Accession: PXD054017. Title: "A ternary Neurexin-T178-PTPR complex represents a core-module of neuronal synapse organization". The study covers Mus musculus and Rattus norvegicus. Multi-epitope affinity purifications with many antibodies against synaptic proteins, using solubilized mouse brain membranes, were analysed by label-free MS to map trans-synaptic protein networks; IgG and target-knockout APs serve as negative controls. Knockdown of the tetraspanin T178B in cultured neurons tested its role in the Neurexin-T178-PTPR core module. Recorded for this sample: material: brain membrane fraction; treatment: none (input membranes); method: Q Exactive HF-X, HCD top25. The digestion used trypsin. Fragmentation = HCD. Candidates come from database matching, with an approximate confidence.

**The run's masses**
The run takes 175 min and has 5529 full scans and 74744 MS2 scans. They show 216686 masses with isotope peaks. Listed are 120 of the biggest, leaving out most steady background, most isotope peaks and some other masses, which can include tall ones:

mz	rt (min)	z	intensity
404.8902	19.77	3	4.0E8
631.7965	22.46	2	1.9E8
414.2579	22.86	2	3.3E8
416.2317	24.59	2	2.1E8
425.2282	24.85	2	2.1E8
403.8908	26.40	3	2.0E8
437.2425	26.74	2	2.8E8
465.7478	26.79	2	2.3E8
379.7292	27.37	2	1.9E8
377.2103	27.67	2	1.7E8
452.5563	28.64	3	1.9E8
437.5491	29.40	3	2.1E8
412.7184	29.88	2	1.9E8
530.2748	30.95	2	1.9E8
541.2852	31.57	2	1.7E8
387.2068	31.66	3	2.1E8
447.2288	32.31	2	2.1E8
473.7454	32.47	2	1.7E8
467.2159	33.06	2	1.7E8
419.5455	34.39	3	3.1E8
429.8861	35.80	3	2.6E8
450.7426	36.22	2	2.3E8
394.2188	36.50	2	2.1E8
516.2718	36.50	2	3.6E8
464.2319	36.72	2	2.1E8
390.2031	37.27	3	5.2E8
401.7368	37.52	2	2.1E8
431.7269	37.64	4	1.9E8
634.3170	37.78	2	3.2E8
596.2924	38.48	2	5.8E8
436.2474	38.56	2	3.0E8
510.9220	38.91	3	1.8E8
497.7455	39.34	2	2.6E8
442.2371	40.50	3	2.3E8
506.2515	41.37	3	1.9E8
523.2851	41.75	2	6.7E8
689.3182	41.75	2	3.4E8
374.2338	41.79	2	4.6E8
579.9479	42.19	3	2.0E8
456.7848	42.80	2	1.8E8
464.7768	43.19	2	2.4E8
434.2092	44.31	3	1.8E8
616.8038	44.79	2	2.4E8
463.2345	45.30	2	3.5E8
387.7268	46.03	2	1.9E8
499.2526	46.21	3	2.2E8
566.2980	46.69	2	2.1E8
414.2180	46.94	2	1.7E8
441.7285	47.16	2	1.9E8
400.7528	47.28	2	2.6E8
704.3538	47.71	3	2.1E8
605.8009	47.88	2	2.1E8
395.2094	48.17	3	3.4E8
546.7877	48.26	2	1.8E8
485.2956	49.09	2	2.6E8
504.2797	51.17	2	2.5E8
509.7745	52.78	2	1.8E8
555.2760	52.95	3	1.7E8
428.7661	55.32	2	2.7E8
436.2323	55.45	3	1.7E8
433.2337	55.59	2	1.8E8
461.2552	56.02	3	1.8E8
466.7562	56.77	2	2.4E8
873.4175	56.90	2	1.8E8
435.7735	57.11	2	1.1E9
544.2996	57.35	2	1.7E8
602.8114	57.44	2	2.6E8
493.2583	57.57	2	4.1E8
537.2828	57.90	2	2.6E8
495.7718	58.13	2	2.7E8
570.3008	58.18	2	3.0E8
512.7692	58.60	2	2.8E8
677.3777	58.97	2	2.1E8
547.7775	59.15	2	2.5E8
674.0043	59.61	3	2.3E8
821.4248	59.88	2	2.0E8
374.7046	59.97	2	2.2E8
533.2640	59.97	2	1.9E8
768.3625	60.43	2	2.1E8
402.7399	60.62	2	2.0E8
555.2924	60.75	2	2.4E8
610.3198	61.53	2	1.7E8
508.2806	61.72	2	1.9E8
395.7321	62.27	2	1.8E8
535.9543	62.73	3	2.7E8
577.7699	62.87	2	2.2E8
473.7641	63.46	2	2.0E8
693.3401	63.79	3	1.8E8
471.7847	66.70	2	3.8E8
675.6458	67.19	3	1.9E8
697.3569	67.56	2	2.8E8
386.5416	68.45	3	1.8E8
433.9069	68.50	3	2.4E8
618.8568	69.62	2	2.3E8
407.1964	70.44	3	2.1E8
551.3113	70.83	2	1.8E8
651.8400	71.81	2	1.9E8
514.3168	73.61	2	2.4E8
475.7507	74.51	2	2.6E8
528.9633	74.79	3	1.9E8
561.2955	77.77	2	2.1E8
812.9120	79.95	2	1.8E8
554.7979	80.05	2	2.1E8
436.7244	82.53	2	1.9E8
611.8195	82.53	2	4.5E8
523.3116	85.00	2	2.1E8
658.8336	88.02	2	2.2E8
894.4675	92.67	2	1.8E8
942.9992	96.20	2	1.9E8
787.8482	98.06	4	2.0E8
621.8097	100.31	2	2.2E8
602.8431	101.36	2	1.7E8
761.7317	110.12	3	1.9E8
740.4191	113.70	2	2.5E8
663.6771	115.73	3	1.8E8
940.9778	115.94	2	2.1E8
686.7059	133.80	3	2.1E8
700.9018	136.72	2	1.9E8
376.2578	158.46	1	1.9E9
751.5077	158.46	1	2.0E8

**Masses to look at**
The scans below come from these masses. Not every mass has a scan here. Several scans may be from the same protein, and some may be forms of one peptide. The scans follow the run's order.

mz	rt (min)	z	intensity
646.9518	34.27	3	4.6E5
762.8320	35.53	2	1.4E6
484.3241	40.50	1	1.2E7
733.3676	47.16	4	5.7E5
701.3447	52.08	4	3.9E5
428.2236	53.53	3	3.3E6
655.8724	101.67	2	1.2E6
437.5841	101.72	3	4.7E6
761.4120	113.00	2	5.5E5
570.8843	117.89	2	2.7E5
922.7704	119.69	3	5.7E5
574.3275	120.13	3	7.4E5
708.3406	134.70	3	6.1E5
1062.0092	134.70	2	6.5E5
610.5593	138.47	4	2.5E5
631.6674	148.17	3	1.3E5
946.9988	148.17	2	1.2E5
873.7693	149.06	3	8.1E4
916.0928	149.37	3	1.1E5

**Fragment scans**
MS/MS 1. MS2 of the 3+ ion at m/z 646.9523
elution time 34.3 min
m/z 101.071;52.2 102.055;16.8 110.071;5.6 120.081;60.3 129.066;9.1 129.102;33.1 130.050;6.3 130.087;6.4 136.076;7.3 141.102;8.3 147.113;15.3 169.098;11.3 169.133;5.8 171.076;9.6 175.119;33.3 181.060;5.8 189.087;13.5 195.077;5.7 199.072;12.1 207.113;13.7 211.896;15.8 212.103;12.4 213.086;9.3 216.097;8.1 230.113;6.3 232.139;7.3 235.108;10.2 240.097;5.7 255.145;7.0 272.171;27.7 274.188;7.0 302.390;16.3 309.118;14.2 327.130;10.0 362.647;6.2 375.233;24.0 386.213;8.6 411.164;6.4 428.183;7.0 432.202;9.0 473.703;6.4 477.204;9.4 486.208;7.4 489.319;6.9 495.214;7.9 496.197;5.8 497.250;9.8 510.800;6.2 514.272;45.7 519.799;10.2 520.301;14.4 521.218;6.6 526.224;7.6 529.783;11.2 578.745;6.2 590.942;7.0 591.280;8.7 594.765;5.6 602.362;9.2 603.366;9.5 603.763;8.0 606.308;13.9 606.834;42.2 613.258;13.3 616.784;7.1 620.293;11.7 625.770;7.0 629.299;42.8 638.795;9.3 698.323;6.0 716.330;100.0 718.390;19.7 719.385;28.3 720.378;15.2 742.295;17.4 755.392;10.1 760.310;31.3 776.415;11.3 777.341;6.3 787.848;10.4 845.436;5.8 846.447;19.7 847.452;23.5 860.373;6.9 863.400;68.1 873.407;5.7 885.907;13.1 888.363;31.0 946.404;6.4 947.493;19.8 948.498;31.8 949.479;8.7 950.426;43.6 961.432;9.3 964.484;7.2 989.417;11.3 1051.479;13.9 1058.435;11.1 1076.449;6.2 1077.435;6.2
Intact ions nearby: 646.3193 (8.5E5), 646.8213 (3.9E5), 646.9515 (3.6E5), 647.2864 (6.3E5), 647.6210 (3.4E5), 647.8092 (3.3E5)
Ions assigned:
  175.119 y1 +R
  272.171 y2 +P
  386.213 y3 +N
  514.272 y4 +Q
  629.299 y5 +D
  716.330 y6 +S
  863.400 y7 +F
  432.202 y7^2
  950.426 y8 +S
  1051.479 y9 +T
  760.310 b6
  888.363 b7 +Q
  989.417 b8 +T
  495.214 b8^2
  1076.449 b9 +S
  255.145 y2-17
  497.250 y4-17
  613.258 b5-18
  742.295 b6-18
  486.208 b8-18^2
  1058.435 b9-18
  102.055 a1
  860.373 a7
  961.432 a8
  171.076 int TS-18
  189.087 int TS
  207.113 int SF-28
  212.103 int NP
  230.113 int QT
  235.108 int SF
  101.071 imm(Q)
  120.081 imm(F)
  1077.435 b9 13C
Sequence: EERESEQTSFSDQNPR 99%
Protein: Rho guanine nucleotide exchange factor 33 (Arhgef33, Q8BW86)

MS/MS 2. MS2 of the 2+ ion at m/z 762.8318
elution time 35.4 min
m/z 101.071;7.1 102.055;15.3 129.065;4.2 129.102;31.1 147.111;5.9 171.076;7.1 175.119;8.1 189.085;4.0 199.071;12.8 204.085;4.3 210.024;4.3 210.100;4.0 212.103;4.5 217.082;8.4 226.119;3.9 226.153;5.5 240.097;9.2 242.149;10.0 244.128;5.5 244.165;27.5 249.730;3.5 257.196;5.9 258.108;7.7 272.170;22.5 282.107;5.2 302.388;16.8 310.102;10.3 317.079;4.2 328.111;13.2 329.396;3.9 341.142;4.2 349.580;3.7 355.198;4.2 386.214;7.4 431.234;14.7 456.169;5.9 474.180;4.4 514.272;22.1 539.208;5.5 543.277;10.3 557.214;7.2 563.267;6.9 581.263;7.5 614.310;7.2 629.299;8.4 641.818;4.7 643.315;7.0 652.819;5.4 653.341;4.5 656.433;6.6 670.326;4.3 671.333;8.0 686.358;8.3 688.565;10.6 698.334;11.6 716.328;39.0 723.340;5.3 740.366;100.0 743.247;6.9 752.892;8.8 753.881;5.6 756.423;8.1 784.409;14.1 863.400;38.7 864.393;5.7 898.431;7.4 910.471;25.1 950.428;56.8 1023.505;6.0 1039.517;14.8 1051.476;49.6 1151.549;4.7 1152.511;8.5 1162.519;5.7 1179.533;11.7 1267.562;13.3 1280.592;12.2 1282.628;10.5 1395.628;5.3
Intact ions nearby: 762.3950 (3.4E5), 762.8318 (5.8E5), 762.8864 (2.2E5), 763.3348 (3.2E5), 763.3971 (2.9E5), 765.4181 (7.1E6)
Compared with scan 1, this peptide measures about 414.19 Da lighter. Recurring here: that scan's y2, y3, y4, y5, y6, y7, y8 and y9. Shifted by that mass: scan 1's b7 to 474.180 (b4 here).
Ions assigned:
  175.119 y1 +R
  272.170 y2 +P
  386.214 y3 +N
  514.272 y4 +Q
  629.299 y5 +D
  716.328 y6 +S
  863.400 y7 +F
  950.428 y8 +S
  1051.476 y9 +T
  1179.533 y10 +Q
  1395.628 y12 +SE
  217.082 b2 +ES
  474.180 b4 +EQ
  1162.519 y10-17
  581.263 y10-18^2
  199.071 b2-18
  328.111 b3-18
  456.169 b4-18
  557.214 b5-18
  102.055 a1
  189.085 a2
  101.071 imm(Q)
  864.393 y7 13C
Sequence: ESEQTSFSDQNPR 99%
Protein: Rho guanine nucleotide exchange factor 33 (Arhgef33, Q8BW86)

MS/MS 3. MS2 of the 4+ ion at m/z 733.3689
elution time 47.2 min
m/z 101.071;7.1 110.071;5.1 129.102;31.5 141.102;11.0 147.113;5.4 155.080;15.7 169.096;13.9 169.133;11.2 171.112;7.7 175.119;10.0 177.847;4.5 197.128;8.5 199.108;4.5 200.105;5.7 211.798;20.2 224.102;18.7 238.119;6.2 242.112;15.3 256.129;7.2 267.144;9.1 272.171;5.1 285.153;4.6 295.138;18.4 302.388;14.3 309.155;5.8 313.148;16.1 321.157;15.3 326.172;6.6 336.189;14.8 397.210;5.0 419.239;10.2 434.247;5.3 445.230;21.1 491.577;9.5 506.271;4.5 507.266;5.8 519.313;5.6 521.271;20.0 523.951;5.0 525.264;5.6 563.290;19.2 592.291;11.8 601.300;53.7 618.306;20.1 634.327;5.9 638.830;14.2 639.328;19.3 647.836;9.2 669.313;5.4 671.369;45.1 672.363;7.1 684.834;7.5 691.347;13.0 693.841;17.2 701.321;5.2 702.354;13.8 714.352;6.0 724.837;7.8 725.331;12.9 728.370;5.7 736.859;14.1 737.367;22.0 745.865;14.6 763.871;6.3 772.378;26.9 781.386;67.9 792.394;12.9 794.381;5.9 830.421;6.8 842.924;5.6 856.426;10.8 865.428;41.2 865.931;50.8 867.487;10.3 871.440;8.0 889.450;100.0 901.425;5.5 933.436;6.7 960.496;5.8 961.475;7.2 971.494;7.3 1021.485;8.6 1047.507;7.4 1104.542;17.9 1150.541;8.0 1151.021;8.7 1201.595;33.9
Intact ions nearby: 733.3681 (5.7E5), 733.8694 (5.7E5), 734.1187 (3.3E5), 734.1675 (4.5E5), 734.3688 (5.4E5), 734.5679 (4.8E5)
Ions assigned:
  175.119 y1 +R
  419.239 y3 +PF
  506.271 y4 +S
  563.290 y5 +G
  691.347 y6 +Q
  792.394 y7 +T
  889.450 y8 +P
  445.230 y8^2
  960.496 y9 +A
  1047.507 y10 +S
  1104.542 y11 +G
  1201.595 y12 +P
  601.300 y12^2
  618.306 b12^2
  702.354 b14^2 +PA
  745.865 b15^2 +S
  781.386 b16^2 +A
  521.271 b16^3
  865.428 b18^2 +PA
  1021.485 b22^2
  871.440 y8-18
  592.291 y12-18^2
  961.475 b9-18
  693.841 b14-17^2
  736.859 b15-18^2
  737.367 b15-17^2
  772.378 b16-18^2
  856.426 b18-18^2
  141.102 int PA-28
  155.080 int GP
  169.096 int PA
  171.112 int PT-28
  199.108 int PT
  200.105 int AQ
  224.102 int PGS-18
  238.119 int PAS-18
  242.112 int PGS
  256.129 int PAS
  313.148 int GPAS
  101.071 imm(Q)
  110.071 imm(H)
  865.931 b18^2 13C
Sequence: KAQKEEHGAQAGPASAPAPGSAPTQGSPFR 99%
Protein: Rho guanine nucleotide exchange factor 33 (Arhgef33, Q8BW86)

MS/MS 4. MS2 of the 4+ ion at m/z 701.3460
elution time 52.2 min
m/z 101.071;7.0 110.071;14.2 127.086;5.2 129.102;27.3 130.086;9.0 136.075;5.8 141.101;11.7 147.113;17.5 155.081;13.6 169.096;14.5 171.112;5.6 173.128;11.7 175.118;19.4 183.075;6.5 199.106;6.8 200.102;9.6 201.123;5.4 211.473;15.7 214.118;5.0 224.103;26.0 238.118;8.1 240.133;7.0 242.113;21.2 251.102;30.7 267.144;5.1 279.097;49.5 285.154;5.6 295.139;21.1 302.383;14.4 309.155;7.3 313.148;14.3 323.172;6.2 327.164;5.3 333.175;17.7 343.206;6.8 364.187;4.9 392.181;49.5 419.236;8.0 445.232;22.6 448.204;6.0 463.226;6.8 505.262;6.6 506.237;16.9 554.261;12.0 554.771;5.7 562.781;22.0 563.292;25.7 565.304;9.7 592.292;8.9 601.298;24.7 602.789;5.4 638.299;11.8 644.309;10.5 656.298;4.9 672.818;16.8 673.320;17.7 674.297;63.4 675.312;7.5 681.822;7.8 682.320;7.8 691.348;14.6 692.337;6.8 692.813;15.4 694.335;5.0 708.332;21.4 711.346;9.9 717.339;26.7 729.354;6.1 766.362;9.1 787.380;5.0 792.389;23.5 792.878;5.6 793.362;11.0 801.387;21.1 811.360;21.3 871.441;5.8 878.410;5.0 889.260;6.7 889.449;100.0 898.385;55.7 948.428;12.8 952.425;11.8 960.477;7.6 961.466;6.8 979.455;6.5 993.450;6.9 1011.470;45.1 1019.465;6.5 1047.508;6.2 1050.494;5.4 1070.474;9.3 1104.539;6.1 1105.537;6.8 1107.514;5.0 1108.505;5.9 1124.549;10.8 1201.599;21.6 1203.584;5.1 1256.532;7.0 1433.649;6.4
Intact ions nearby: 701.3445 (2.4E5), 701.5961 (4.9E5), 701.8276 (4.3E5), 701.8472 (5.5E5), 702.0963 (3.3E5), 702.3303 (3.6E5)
Relative to scan 3, this peptide measures about 128.09 Da lighter. Shared peaks include scan 3's y7, y8, y8^2, y9, y10, y11, y12 and y12^2. Shifted by that mass, divided by the ion's charge: scan 3's b12^2 to 554.261 (b11^2 here), b14^2 to 638.299 (b13^2 here), b15^2 to 681.822 (b14^2 here), b16^2 to 717.339 (b15^2 here), b18^2 to 801.387 (b17^2 here).
Ions assigned:
  175.118 y1 +R
  419.236 y3 +PF
  563.292 y5 +GS
  691.348 y6 +Q
  792.389 y7 +T
  889.449 y8 +P
  445.232 y8^2
  960.477 y9 +A
  1047.508 y10 +S
  1104.539 y11 +G
  1201.599 y12 +P
  601.298 y12^2
  200.102 b2 +AQ
  979.455 b9
  327.164 b9^3
  1050.494 b10 +A
  1107.514 b11 +G
  554.261 b11^2
  602.789 b12^2 +P
  638.299 b13^2 +A
  681.822 b14^2 +S
  1433.649 b15 +A
  717.339 b15^2
  801.387 b17^2 +PA
  878.410 b19^2 +PG
  766.362 b25^3
  871.441 y8-18
  592.292 y12-18^2
  183.075 b2-17
  672.818 b14-18^2
  708.332 b15-18^2
  792.878 b17-17^2
  224.103 int PGS-18
  240.133 int APA
  242.113 int PGS
  313.148 int GPAS
  323.172 int PAPG
  101.071 imm(Q)
  110.071 imm(H)
  554.771 b11^2 13C
  673.320 b14-18^2 13C
  682.320 b14^2 13C
  961.466 y9 13C
  1105.537 y11 13C
  1108.505 b11 13C
Sequence: AQKEEHGAQAGPASAPAPGSAPTQGSPFR 99%
Protein: Rho guanine nucleotide exchange factor 33 (Arhgef33, Q8BW86)
Probable second peptide in the scan: DYILSHPEDGEK (2+), giving y1 147.113, b2 279.097, y3 333.175, b3 392.181, y4 448.204, b4 505.262, y6 674.297, b6 729.354, y7 811.360, y8 898.385, y9 1011.470, b9 1070.474, y10 1124.549, b11 1256.532

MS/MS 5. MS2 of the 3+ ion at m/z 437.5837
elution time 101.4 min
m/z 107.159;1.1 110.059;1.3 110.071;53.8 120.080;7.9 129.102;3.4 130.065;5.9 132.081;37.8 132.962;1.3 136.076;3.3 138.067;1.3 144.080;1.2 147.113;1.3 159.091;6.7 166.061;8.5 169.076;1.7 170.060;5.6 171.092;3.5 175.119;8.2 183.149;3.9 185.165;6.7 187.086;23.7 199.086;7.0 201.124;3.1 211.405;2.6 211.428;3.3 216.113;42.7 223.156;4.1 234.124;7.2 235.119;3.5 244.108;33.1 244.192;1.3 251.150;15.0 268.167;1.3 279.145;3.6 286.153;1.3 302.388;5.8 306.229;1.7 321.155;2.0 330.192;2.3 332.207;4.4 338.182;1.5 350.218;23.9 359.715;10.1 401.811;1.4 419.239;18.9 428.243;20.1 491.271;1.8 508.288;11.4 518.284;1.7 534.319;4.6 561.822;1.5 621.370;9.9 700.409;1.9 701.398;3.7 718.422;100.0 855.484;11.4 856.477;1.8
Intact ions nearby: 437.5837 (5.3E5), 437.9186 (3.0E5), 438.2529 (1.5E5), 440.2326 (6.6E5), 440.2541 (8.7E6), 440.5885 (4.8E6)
Ions assigned:
  175.119 y1 +R
  338.182 y2 +Y
  508.288 y4 +GL
  621.370 y5 +L
  718.422 y6 +P
  359.715 y6^2
  855.484 y7 +H
  428.243 y7^2
  534.319 y9^2 +VI
  244.108 b2 +GW
  321.155 y2-17
  701.398 y6-17
  216.113 a2
  223.156 int IH-28
  235.119 int HP
  251.150 int IH
  268.167 int PLG
  286.153 int WV
  350.218 int VIH
  110.071 imm(H)
  136.076 imm(Y)
  159.091 imm(W)
  856.477 y7 13C
Sequence: GWVIHPLGLYR 99%
Protein: Band 3 anion transport protein (Slc4a1, P04919)

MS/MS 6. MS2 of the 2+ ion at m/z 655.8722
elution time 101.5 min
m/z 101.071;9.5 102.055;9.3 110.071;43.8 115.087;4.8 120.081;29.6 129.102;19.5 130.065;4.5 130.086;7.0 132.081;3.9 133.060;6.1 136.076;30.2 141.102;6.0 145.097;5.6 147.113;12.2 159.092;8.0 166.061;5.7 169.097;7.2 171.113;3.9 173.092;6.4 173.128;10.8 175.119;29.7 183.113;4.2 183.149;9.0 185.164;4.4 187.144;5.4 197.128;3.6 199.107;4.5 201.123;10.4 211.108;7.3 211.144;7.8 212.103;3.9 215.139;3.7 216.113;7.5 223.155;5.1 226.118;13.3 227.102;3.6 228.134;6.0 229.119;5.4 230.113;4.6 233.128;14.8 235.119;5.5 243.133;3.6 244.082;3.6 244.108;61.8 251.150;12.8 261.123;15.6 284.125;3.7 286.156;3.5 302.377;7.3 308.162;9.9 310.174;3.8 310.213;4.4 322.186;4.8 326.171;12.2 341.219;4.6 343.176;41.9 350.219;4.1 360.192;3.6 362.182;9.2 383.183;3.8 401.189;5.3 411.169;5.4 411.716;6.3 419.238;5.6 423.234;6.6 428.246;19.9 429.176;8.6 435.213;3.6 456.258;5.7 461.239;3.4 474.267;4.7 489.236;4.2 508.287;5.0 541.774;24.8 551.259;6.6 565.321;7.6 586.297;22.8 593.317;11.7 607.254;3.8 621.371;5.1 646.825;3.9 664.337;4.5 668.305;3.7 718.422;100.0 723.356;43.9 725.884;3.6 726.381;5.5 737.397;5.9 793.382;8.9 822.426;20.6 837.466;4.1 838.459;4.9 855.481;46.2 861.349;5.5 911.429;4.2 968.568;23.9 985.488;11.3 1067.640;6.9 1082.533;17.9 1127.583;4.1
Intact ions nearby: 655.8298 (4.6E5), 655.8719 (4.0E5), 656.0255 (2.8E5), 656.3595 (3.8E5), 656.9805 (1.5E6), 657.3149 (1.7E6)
The same neutral mass as scan 5, at another charge and at about the same time. Shared peaks include scan 5's b2, y1, y4, y5, y6, y7 and y7^2.
Ions assigned:
  175.119 y1 +R
  508.287 y4 +GLY
  621.371 y5 +L
  718.422 y6 +P
  855.481 y7 +H
  428.246 y7^2
  968.568 y8 +I
  1067.640 y9 +V
  244.108 b2 +GW
  343.176 b3 +V
  456.258 b4 +I
  593.317 b5 +H
  838.459 y7-17
  216.113 a2
  565.321 a5
  171.113 int LG
  183.149 int PL-28
  211.144 int PL
  223.155 int IH-28
  235.119 int HP
  251.150 int IH
  286.156 int WV
  350.219 int VIH
  110.071 imm(H)
  136.076 imm(Y)
  159.092 imm(W)
Sequence: GWVIHPLGLYR 99%
Protein: Band 3 anion transport protein (Slc4a1, P04919)

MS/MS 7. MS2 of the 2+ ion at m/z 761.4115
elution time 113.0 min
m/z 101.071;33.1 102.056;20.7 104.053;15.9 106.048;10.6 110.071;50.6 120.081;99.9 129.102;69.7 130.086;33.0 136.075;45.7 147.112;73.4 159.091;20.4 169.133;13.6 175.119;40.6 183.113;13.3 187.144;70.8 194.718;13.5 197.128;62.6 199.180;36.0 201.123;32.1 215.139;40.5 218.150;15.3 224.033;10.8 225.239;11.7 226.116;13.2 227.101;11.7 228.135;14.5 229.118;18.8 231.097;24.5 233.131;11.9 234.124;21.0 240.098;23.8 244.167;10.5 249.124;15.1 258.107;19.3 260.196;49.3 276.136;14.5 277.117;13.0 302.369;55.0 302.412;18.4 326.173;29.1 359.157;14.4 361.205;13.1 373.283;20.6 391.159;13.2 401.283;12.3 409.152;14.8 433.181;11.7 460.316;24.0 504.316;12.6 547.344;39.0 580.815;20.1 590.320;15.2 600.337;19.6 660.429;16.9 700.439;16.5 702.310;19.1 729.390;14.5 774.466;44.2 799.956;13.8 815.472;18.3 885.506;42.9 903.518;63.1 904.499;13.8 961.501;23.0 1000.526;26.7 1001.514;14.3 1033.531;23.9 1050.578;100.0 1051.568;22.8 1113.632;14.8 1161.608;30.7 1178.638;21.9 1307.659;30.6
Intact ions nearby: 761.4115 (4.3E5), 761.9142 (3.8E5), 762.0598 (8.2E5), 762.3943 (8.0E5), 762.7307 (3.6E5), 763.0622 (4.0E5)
Ions assigned:
  147.112 y1 +K
  260.196 y2 +L
  373.283 y3 +I
  460.316 y4 +S
  547.344 y5 +S
  660.429 y6 +L
  774.466 y7 +N
  903.518 y8 +E
  1050.578 y9 +F
  1178.638 y10 +Q
  215.139 b2 +IT
  129.102 y1-18
  130.086 y1-17
  885.506 y8-18
  1161.608 y10-17
  580.815 y10-18^2
  197.128 b2-18
  326.173 b3-18
  187.144 a2
  183.113 int LS-18
  201.123 int LS
  228.135 int NL
  231.097 int TE
  240.098 int EQ-18
  249.124 int FE-28
  258.107 int EQ
  276.136 int QF
  277.117 int FE
  359.157 int TEQ
  391.159 int FEN
  101.071 imm(Q)
  102.056 imm(E)
  120.081 imm(F)
  1051.568 y9 13C
Sequence: ITEQFENLSSILK 99%
Protein: Sorting nexin-13 (Snx13, Q6PHS6)

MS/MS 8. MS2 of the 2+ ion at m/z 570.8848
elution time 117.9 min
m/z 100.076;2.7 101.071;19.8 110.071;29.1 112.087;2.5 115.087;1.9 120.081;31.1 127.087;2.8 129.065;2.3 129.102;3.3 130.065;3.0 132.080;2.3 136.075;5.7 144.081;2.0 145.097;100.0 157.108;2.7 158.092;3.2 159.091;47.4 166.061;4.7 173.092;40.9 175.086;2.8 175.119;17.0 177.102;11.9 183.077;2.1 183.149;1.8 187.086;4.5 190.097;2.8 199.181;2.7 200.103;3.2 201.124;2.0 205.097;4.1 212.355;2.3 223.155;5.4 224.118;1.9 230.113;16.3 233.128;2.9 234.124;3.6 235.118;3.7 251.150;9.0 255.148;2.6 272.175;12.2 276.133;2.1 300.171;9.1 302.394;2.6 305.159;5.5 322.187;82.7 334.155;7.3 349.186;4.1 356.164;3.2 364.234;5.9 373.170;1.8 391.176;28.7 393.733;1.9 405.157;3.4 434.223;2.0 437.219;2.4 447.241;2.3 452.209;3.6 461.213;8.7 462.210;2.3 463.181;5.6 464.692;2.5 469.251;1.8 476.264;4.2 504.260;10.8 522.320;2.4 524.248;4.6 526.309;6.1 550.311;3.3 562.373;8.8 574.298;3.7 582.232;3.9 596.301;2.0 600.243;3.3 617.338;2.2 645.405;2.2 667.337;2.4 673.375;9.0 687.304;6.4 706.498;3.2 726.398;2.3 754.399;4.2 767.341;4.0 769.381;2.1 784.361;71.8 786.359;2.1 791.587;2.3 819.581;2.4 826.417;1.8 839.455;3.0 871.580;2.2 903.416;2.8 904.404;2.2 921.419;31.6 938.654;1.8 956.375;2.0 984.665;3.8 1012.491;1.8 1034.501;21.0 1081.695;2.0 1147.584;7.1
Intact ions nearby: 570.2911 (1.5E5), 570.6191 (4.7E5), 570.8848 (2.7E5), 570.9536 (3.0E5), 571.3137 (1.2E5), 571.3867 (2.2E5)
Ions assigned:
  175.119 y1 +R
  322.187 y2 +F
  645.405 y5 +PLI
  871.580 y7 +IL
  984.665 y8 +L
  706.498 b6
  819.581 b7 +I
  157.108 y1-18
  158.092 y1-17
  305.159 y2-17
  791.587 a7
  562.373 p-17^2
  112.087 imm(R-17)
  120.081 imm(F)
Sequence: RLILPLIFR 50%; alternatively RLLLPLIFR 50%
Mass alone cannot separate the I and L versions.
Protein: Band 3 anion transport protein (Slc4a1, P04919)

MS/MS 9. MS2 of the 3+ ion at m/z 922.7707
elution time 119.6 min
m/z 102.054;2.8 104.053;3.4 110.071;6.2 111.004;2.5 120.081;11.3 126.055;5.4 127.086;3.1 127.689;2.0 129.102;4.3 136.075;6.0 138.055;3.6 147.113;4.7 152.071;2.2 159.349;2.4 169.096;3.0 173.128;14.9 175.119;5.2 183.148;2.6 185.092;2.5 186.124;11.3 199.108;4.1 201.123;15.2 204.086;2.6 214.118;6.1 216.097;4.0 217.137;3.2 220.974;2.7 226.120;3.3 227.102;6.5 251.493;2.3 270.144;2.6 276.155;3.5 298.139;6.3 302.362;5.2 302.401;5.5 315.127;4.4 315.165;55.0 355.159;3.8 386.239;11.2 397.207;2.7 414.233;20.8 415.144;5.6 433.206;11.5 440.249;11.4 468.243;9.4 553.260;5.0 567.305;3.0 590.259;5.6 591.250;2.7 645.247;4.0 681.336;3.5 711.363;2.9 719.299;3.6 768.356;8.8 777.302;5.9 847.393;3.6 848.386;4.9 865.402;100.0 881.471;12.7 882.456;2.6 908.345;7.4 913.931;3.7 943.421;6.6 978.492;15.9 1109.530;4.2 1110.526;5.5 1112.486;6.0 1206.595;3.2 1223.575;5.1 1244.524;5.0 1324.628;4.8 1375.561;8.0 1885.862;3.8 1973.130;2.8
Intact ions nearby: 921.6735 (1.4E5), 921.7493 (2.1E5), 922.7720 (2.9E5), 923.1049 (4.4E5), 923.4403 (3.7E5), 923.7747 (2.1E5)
Ions assigned:
  147.113 y1 +K
  276.155 y2 +E
  553.260 y4 +NY
  768.356 y6 +SQ
  865.402 y7 +P
  433.206 y7^2
  1109.530 y9 +ML
  1223.575 y10 +N
  1324.628 y11 +T
  943.421 y16^2
  201.123 b2 +SI
  315.165 b3 +N
  414.233 b4 +V
  711.363 b7 +PEA
  881.471 b9 +GL
  129.102 y1-18
  847.393 y7-18
  848.386 y7-17
  298.139 b3-17
  397.207 b4-17
  173.128 a2
  386.239 a4
  185.092 int PS
  186.124 int NV-28
  199.108 int PE-28
  214.118 int NV
  216.097 int TN
  227.102 int PE
  355.159 int PEAG
  415.144 int PSDD
  468.243 int PEAGL
  590.259 int PSQNY
  719.299 int PSQNYE
  102.054 imm(E)
  104.053 imm(M)
  120.081 imm(F)
  136.075 imm(Y)
  1110.526 y9 13C
Sequence: SINVPEAGLPSDDFTNMLPSQNYEK 99%
Protein: Rho guanine nucleotide exchange factor 33 (Arhgef33, Q8BW86)

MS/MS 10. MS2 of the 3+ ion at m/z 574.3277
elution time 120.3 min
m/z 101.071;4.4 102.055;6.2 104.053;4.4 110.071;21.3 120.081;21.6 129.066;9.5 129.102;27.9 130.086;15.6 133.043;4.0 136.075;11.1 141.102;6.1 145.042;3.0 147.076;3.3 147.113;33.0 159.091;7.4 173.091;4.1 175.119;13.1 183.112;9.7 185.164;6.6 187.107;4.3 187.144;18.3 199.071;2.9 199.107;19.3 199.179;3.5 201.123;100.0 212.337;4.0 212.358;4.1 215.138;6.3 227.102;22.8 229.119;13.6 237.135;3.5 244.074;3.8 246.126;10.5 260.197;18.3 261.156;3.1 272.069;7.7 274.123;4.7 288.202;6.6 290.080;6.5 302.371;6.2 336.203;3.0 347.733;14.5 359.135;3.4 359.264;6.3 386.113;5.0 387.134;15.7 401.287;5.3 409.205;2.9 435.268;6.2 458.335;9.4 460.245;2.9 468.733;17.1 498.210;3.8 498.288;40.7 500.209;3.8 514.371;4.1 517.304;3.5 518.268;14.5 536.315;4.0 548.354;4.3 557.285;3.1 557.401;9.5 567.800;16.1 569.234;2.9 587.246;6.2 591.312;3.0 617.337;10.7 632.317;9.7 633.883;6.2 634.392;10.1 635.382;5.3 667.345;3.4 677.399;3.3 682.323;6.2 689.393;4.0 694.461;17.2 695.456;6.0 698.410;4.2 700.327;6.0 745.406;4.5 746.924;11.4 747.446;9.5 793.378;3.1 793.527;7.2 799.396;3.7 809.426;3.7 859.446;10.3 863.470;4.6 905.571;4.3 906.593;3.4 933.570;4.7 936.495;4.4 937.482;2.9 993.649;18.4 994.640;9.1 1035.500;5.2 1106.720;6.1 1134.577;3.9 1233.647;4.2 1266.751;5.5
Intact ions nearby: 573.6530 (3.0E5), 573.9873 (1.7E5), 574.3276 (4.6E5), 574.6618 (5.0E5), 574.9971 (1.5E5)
Ions assigned:
  147.113 y1 +K
  260.197 y2 +L
  359.264 y3 +V
  458.335 y4 +V
  557.401 y5 +V
  694.461 y6 +H
  347.733 y6^2
  793.527 y7 +V
  906.593 y8 +L
  993.649 y9 +S
  1106.720 y10 +I
  1266.751 y11 +C(cam)
  633.883 y11^2
  698.410 y12^2 +E
  746.924 y13^2 +P
  498.288 y13^3
  229.119 b2 +DL
  632.317 b11^2
  129.102 y1-18
  130.086 y1-17
  689.393 y12-18^2
  201.123 a2
  336.203 int VHV
  387.134 int PEC(cam)
  435.268 int VHVV
  500.209 int LPEC(cam)
  587.246 int PEC(cam)IS
  700.327 int PEC(cam)ISL
  102.055 imm(E)
  110.071 imm(H)
  133.043 imm(C(cam))
  695.456 y6 13C
  994.640 y9 13C
Sequence: DLPEC(cam)ISLVHVVVLK 99%
Protein: Rho guanine nucleotide exchange factor 33 (Arhgef33, Q8BW86)

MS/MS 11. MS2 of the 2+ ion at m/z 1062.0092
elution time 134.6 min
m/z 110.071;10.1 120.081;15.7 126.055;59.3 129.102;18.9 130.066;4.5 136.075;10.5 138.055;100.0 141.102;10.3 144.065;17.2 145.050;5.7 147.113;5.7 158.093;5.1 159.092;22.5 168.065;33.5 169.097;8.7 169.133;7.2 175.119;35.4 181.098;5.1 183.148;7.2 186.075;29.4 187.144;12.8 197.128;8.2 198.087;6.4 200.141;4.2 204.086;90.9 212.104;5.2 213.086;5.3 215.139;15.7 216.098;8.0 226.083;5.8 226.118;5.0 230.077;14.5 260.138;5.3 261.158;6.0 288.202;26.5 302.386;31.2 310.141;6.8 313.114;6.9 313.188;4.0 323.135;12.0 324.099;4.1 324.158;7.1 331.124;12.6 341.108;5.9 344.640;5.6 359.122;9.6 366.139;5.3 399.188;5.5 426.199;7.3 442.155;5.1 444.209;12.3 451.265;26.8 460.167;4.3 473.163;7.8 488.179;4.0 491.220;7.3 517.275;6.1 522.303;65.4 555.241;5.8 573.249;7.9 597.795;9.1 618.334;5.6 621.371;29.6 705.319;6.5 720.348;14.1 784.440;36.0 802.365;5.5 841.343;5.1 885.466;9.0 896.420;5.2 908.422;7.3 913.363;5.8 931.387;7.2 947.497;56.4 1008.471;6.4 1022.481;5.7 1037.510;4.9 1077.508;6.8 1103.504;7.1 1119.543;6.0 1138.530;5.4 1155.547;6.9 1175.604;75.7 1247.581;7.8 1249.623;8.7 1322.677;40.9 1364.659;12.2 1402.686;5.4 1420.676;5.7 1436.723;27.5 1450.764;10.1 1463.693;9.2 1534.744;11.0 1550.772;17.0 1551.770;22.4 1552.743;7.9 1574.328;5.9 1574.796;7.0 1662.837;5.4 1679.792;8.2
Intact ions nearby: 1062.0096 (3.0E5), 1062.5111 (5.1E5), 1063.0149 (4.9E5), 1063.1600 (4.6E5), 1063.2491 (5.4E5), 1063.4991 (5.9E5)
Ions assigned:
  175.119 y1 +R
  288.202 y2 +L
  451.265 y3 +Y
  522.303 y4 +A
  621.371 y5 +V
  784.440 y6 +Y
  947.497 y7 +Y
  1175.604 y9 +LD
  1322.677 y10 +F
  1436.723 y11 +N
  1550.772 y12 +N
  1679.792 y13 +E
  215.139 b2 +LT
  444.209 b4 +ND
  573.249 b5 +E
  158.093 y1-17
  197.128 b2-18
  426.199 b4-18
  555.241 b5-18
  931.387 b8-17
  187.144 a2
  313.114 int TND-18
  331.124 int TND
  341.108 int NDE-18
  359.122 int NDE
  442.155 int DYY
  460.167 int TNDE
  473.163 int NDEN
  120.081 imm(F)
  136.075 imm(Y)
  1551.770 y12 13C
Sequence: LTNDENNFLDYYVAYLR 99%
Protein: Rho guanine nucleotide exchange factor 33 (Arhgef33, Q8BW86)

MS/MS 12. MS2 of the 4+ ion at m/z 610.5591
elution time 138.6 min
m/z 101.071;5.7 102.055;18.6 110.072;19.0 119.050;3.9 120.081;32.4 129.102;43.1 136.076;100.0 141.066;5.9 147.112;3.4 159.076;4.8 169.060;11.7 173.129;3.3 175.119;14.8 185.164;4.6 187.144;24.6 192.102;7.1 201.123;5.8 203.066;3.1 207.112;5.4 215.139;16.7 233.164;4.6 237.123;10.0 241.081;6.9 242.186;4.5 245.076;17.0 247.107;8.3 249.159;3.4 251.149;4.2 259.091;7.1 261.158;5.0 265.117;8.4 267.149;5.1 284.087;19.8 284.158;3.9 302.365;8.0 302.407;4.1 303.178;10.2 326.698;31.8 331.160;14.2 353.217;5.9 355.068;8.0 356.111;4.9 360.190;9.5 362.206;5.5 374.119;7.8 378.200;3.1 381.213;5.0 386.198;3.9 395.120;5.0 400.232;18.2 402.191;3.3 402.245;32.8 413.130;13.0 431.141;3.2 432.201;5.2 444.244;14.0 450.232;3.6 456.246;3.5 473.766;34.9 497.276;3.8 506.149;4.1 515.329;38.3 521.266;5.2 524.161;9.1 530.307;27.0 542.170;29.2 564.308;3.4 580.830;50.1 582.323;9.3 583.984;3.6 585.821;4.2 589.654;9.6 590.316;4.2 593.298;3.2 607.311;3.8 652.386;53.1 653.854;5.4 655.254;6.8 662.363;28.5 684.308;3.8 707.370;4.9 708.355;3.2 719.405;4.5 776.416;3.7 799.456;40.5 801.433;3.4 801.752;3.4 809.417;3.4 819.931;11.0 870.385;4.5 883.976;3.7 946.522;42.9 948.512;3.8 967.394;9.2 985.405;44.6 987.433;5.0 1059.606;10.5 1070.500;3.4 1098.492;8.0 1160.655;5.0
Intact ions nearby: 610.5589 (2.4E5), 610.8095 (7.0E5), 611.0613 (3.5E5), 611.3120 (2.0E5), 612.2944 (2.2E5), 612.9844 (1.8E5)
Ions assigned:
  175.119 y1 +R
  303.178 y2 +Q
  402.245 y3 +V
  515.329 y4 +I
  652.386 y5 +H
  326.698 y5^2
  799.456 y6 +F
  400.232 y6^2
  946.522 y7 +F
  473.766 y7^2
  1059.606 y8 +L
  530.307 y8^2
  1160.655 y9 +T
  580.830 y9^2
  662.363 y10^2 +Y
  776.416 y12^2 +DI
  819.931 y13^2 +S
  883.976 y14^2 +K
  589.654 y14^3
  431.141 b4
  653.854 y10-17^2
  169.060 b2-18
  284.087 b3-18
  413.130 b4-18
  542.170 b5-18
  655.254 b6-18
  870.385 b8-18
  985.405 b9-18
  1098.492 b10-18
  102.055 a1
  159.076 a2
  187.144 int TL-28
  203.066 int SD
  215.139 int TL
  233.164 int LF-28
  237.123 int YT-28
  241.081 int EE-18
  242.186 int IK
  245.076 int DE
  247.107 int YT-18
  251.149 int HI
  259.091 int EE
  261.158 int LF
  265.117 int YT
  331.160 int KSD
  356.111 int DEE-18
  360.190 int IYT-18
  362.206 int TLF
  374.119 int DEE
  378.200 int IYT
  432.201 int FFH
  444.244 int IKSD
  101.071 imm(Q)
  110.072 imm(H)
  120.081 imm(F)
  136.076 imm(Y)
Sequence: EGDEEIKSDIYTLFFHIVQR 99%
Protein: Rho guanine nucleotide exchange factor 33 (Arhgef33, Q8BW86)

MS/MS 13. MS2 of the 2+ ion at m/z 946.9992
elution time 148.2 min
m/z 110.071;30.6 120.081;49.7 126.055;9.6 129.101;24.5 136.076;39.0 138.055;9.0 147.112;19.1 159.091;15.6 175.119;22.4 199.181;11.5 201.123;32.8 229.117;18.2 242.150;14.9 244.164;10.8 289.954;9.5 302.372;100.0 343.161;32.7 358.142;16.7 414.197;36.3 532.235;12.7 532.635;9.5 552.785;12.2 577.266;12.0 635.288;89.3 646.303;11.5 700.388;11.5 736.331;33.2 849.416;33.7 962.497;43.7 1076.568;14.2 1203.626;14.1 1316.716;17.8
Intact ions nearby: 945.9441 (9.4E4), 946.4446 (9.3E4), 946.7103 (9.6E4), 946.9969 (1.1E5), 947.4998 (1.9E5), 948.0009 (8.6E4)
Ions assigned:
  147.112 y1 +K
  635.288 y5
  736.331 y6 +T
  849.416 y7 +L
  962.497 y8 +L
  1203.626 y10 +QL
  1316.716 y11 +L
  229.117 b2 +DL
  343.161 b3 +N
  414.197 b4 +A
  577.266 b5 +Y
  129.101 y1-18
  201.123 a2
  242.150 int LQ
  358.142 int PEM
  136.076 imm(Y)
Sequence: DLNAYLQLLLTPEMMK 99%
Protein: Sorting nexin-13 (Snx13, Q6PHS6)

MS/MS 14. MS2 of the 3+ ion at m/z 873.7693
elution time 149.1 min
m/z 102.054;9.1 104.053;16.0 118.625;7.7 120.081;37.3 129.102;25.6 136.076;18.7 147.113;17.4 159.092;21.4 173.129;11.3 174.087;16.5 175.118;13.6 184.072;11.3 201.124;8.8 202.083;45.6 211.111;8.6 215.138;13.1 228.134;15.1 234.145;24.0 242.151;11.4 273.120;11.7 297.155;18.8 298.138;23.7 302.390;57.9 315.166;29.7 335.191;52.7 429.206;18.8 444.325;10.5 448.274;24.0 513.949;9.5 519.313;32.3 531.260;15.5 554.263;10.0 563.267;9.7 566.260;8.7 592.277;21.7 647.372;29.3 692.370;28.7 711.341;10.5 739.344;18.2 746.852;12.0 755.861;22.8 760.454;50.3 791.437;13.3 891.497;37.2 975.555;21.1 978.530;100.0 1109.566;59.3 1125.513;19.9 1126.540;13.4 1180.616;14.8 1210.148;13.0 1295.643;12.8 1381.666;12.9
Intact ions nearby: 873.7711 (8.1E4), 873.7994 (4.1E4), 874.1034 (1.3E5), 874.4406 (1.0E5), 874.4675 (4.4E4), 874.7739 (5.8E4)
Ions assigned:
  147.113 y1 +K
  234.145 y2 +S
  335.191 y3 +T
  448.274 y4 +I
  519.313 y5 +A
  647.372 y6 +Q
  760.454 y7 +I
  891.497 y8 +M
  978.530 y9 +S
  1109.566 y10 +M
  1180.616 y11 +A
  1381.666 y13 +SN
  202.083 b2 +NS
  315.166 b3 +L
  429.206 b4 +N
  592.277 b5 +Y
  739.344 b6 +F
  1125.513 b9 +KEE
  563.267 b9^2
  755.861 b13^2
  129.102 y1-18
  159.092 y3-18^2
  184.072 b2-18
  297.155 b3-18
  298.138 b3-17
  554.263 b9-18^2
  711.341 b12-18^2
  746.852 b13-18^2
  174.087 a2
  173.129 int SL-28
  201.124 int SL
  215.138 int IT
  228.134 int LN
  242.151 int IQ
  273.120 int SNA
  102.054 imm(E)
  104.053 imm(M)
  120.081 imm(F)
  136.076 imm(Y)
Sequence: NSLNYFKEELSNAMSMIQAITSK 99%
Protein: Rho guanine nucleotide exchange factor 33 (Arhgef33, Q8BW86)

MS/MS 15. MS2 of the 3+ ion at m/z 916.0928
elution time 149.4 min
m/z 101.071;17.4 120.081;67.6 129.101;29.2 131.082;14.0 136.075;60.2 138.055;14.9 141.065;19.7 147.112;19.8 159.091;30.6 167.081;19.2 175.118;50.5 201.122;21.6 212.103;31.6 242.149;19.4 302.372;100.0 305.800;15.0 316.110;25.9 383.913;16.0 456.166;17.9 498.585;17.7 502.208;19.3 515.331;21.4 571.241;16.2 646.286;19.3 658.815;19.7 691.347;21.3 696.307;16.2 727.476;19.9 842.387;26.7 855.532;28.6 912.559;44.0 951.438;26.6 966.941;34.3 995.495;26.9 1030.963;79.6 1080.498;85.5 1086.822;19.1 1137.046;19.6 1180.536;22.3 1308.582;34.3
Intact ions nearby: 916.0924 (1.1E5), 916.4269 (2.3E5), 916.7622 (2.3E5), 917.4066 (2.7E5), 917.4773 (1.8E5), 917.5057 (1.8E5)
Ions assigned:
  175.118 y1 +R
  691.347 y5
  951.438 y7 +ME
  1080.498 y8 +E
  1308.582 y10 +EV
  842.387 y13^2 +FEV
  1030.963 y16^2 +ETF
  1137.046 y18^2 +LV
  646.286 y10-17^2
  141.065 b2-18
  212.103 b3-18
  456.166 b5-18
  131.082 a2
  316.110 int AED
  120.081 imm(F)
Sequence: GTAEDLVETFFEVEVEMEKDVC(pam)R 40%
Protein: Sorting nexin-13 (Snx13, Q6PHS6), if the peptide is right

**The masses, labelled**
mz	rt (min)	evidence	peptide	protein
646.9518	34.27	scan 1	EERESEQTSFSDQNPR	Arhgef33
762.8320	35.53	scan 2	ESEQTSFSDQNPR	Arhgef33
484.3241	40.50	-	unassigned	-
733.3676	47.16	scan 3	KAQKEEHGAQAGPASAPAPGSAPTQGSPFR	Arhgef33
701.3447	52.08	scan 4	AQKEEHGAQAGPASAPAPGSAPTQGSPFR	Arhgef33
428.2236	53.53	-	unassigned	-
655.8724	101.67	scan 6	GWVIHPLGLYR	Slc4a1
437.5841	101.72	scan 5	GWVIHPLGLYR	Slc4a1
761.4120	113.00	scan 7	ITEQFENLSSILK	Snx13
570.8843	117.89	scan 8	RLILPLIFR (I or L uncertain)	Slc4a1
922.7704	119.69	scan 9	SINVPEAGLPSDDFTNMLPSQNYEK	Arhgef33
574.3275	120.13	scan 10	DLPEC(cam)ISLVHVVVLK	Arhgef33
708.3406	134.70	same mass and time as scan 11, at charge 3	LTNDENNFLDYYVAYLR	Arhgef33
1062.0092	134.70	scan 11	LTNDENNFLDYYVAYLR	Arhgef33
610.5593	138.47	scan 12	EGDEEIKSDIYTLFFHIVQR	Arhgef33
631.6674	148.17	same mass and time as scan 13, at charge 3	DLNAYLQLLLTPEMMK	Snx13
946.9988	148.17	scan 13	DLNAYLQLLLTPEMMK	Snx13
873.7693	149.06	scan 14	NSLNYFKEELSNAMSMIQAITSK	Arhgef33
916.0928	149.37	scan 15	GTAEDLVETFFEVEVEMEKDVC(pam)R (only a guess)	Snx13, if the peptide is right

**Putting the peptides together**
- Scans 1, 2, 3, 4, 9, 10, 11, 12 and 14: 9 peptides of Rho guanine nucleotide exchange factor 33 (Arhgef33, Q8BW86). These scans cover residues 74-96, 122-176, 355-406 and 801-816 of its 850 residues.
- Scans 5, 6 and 8: 2 peptides of Band 3 anion transport protein (Slc4a1, P04919). These scans cover residues 665-675 and 889-897 of its 929 residues.
- Scans 7 and 13: 2 peptides of Sorting nexin-13 (Snx13, Q6PHS6). These scans cover residues 612-624 and 645-660 of its 957 residues. Scan 15 may belong here too.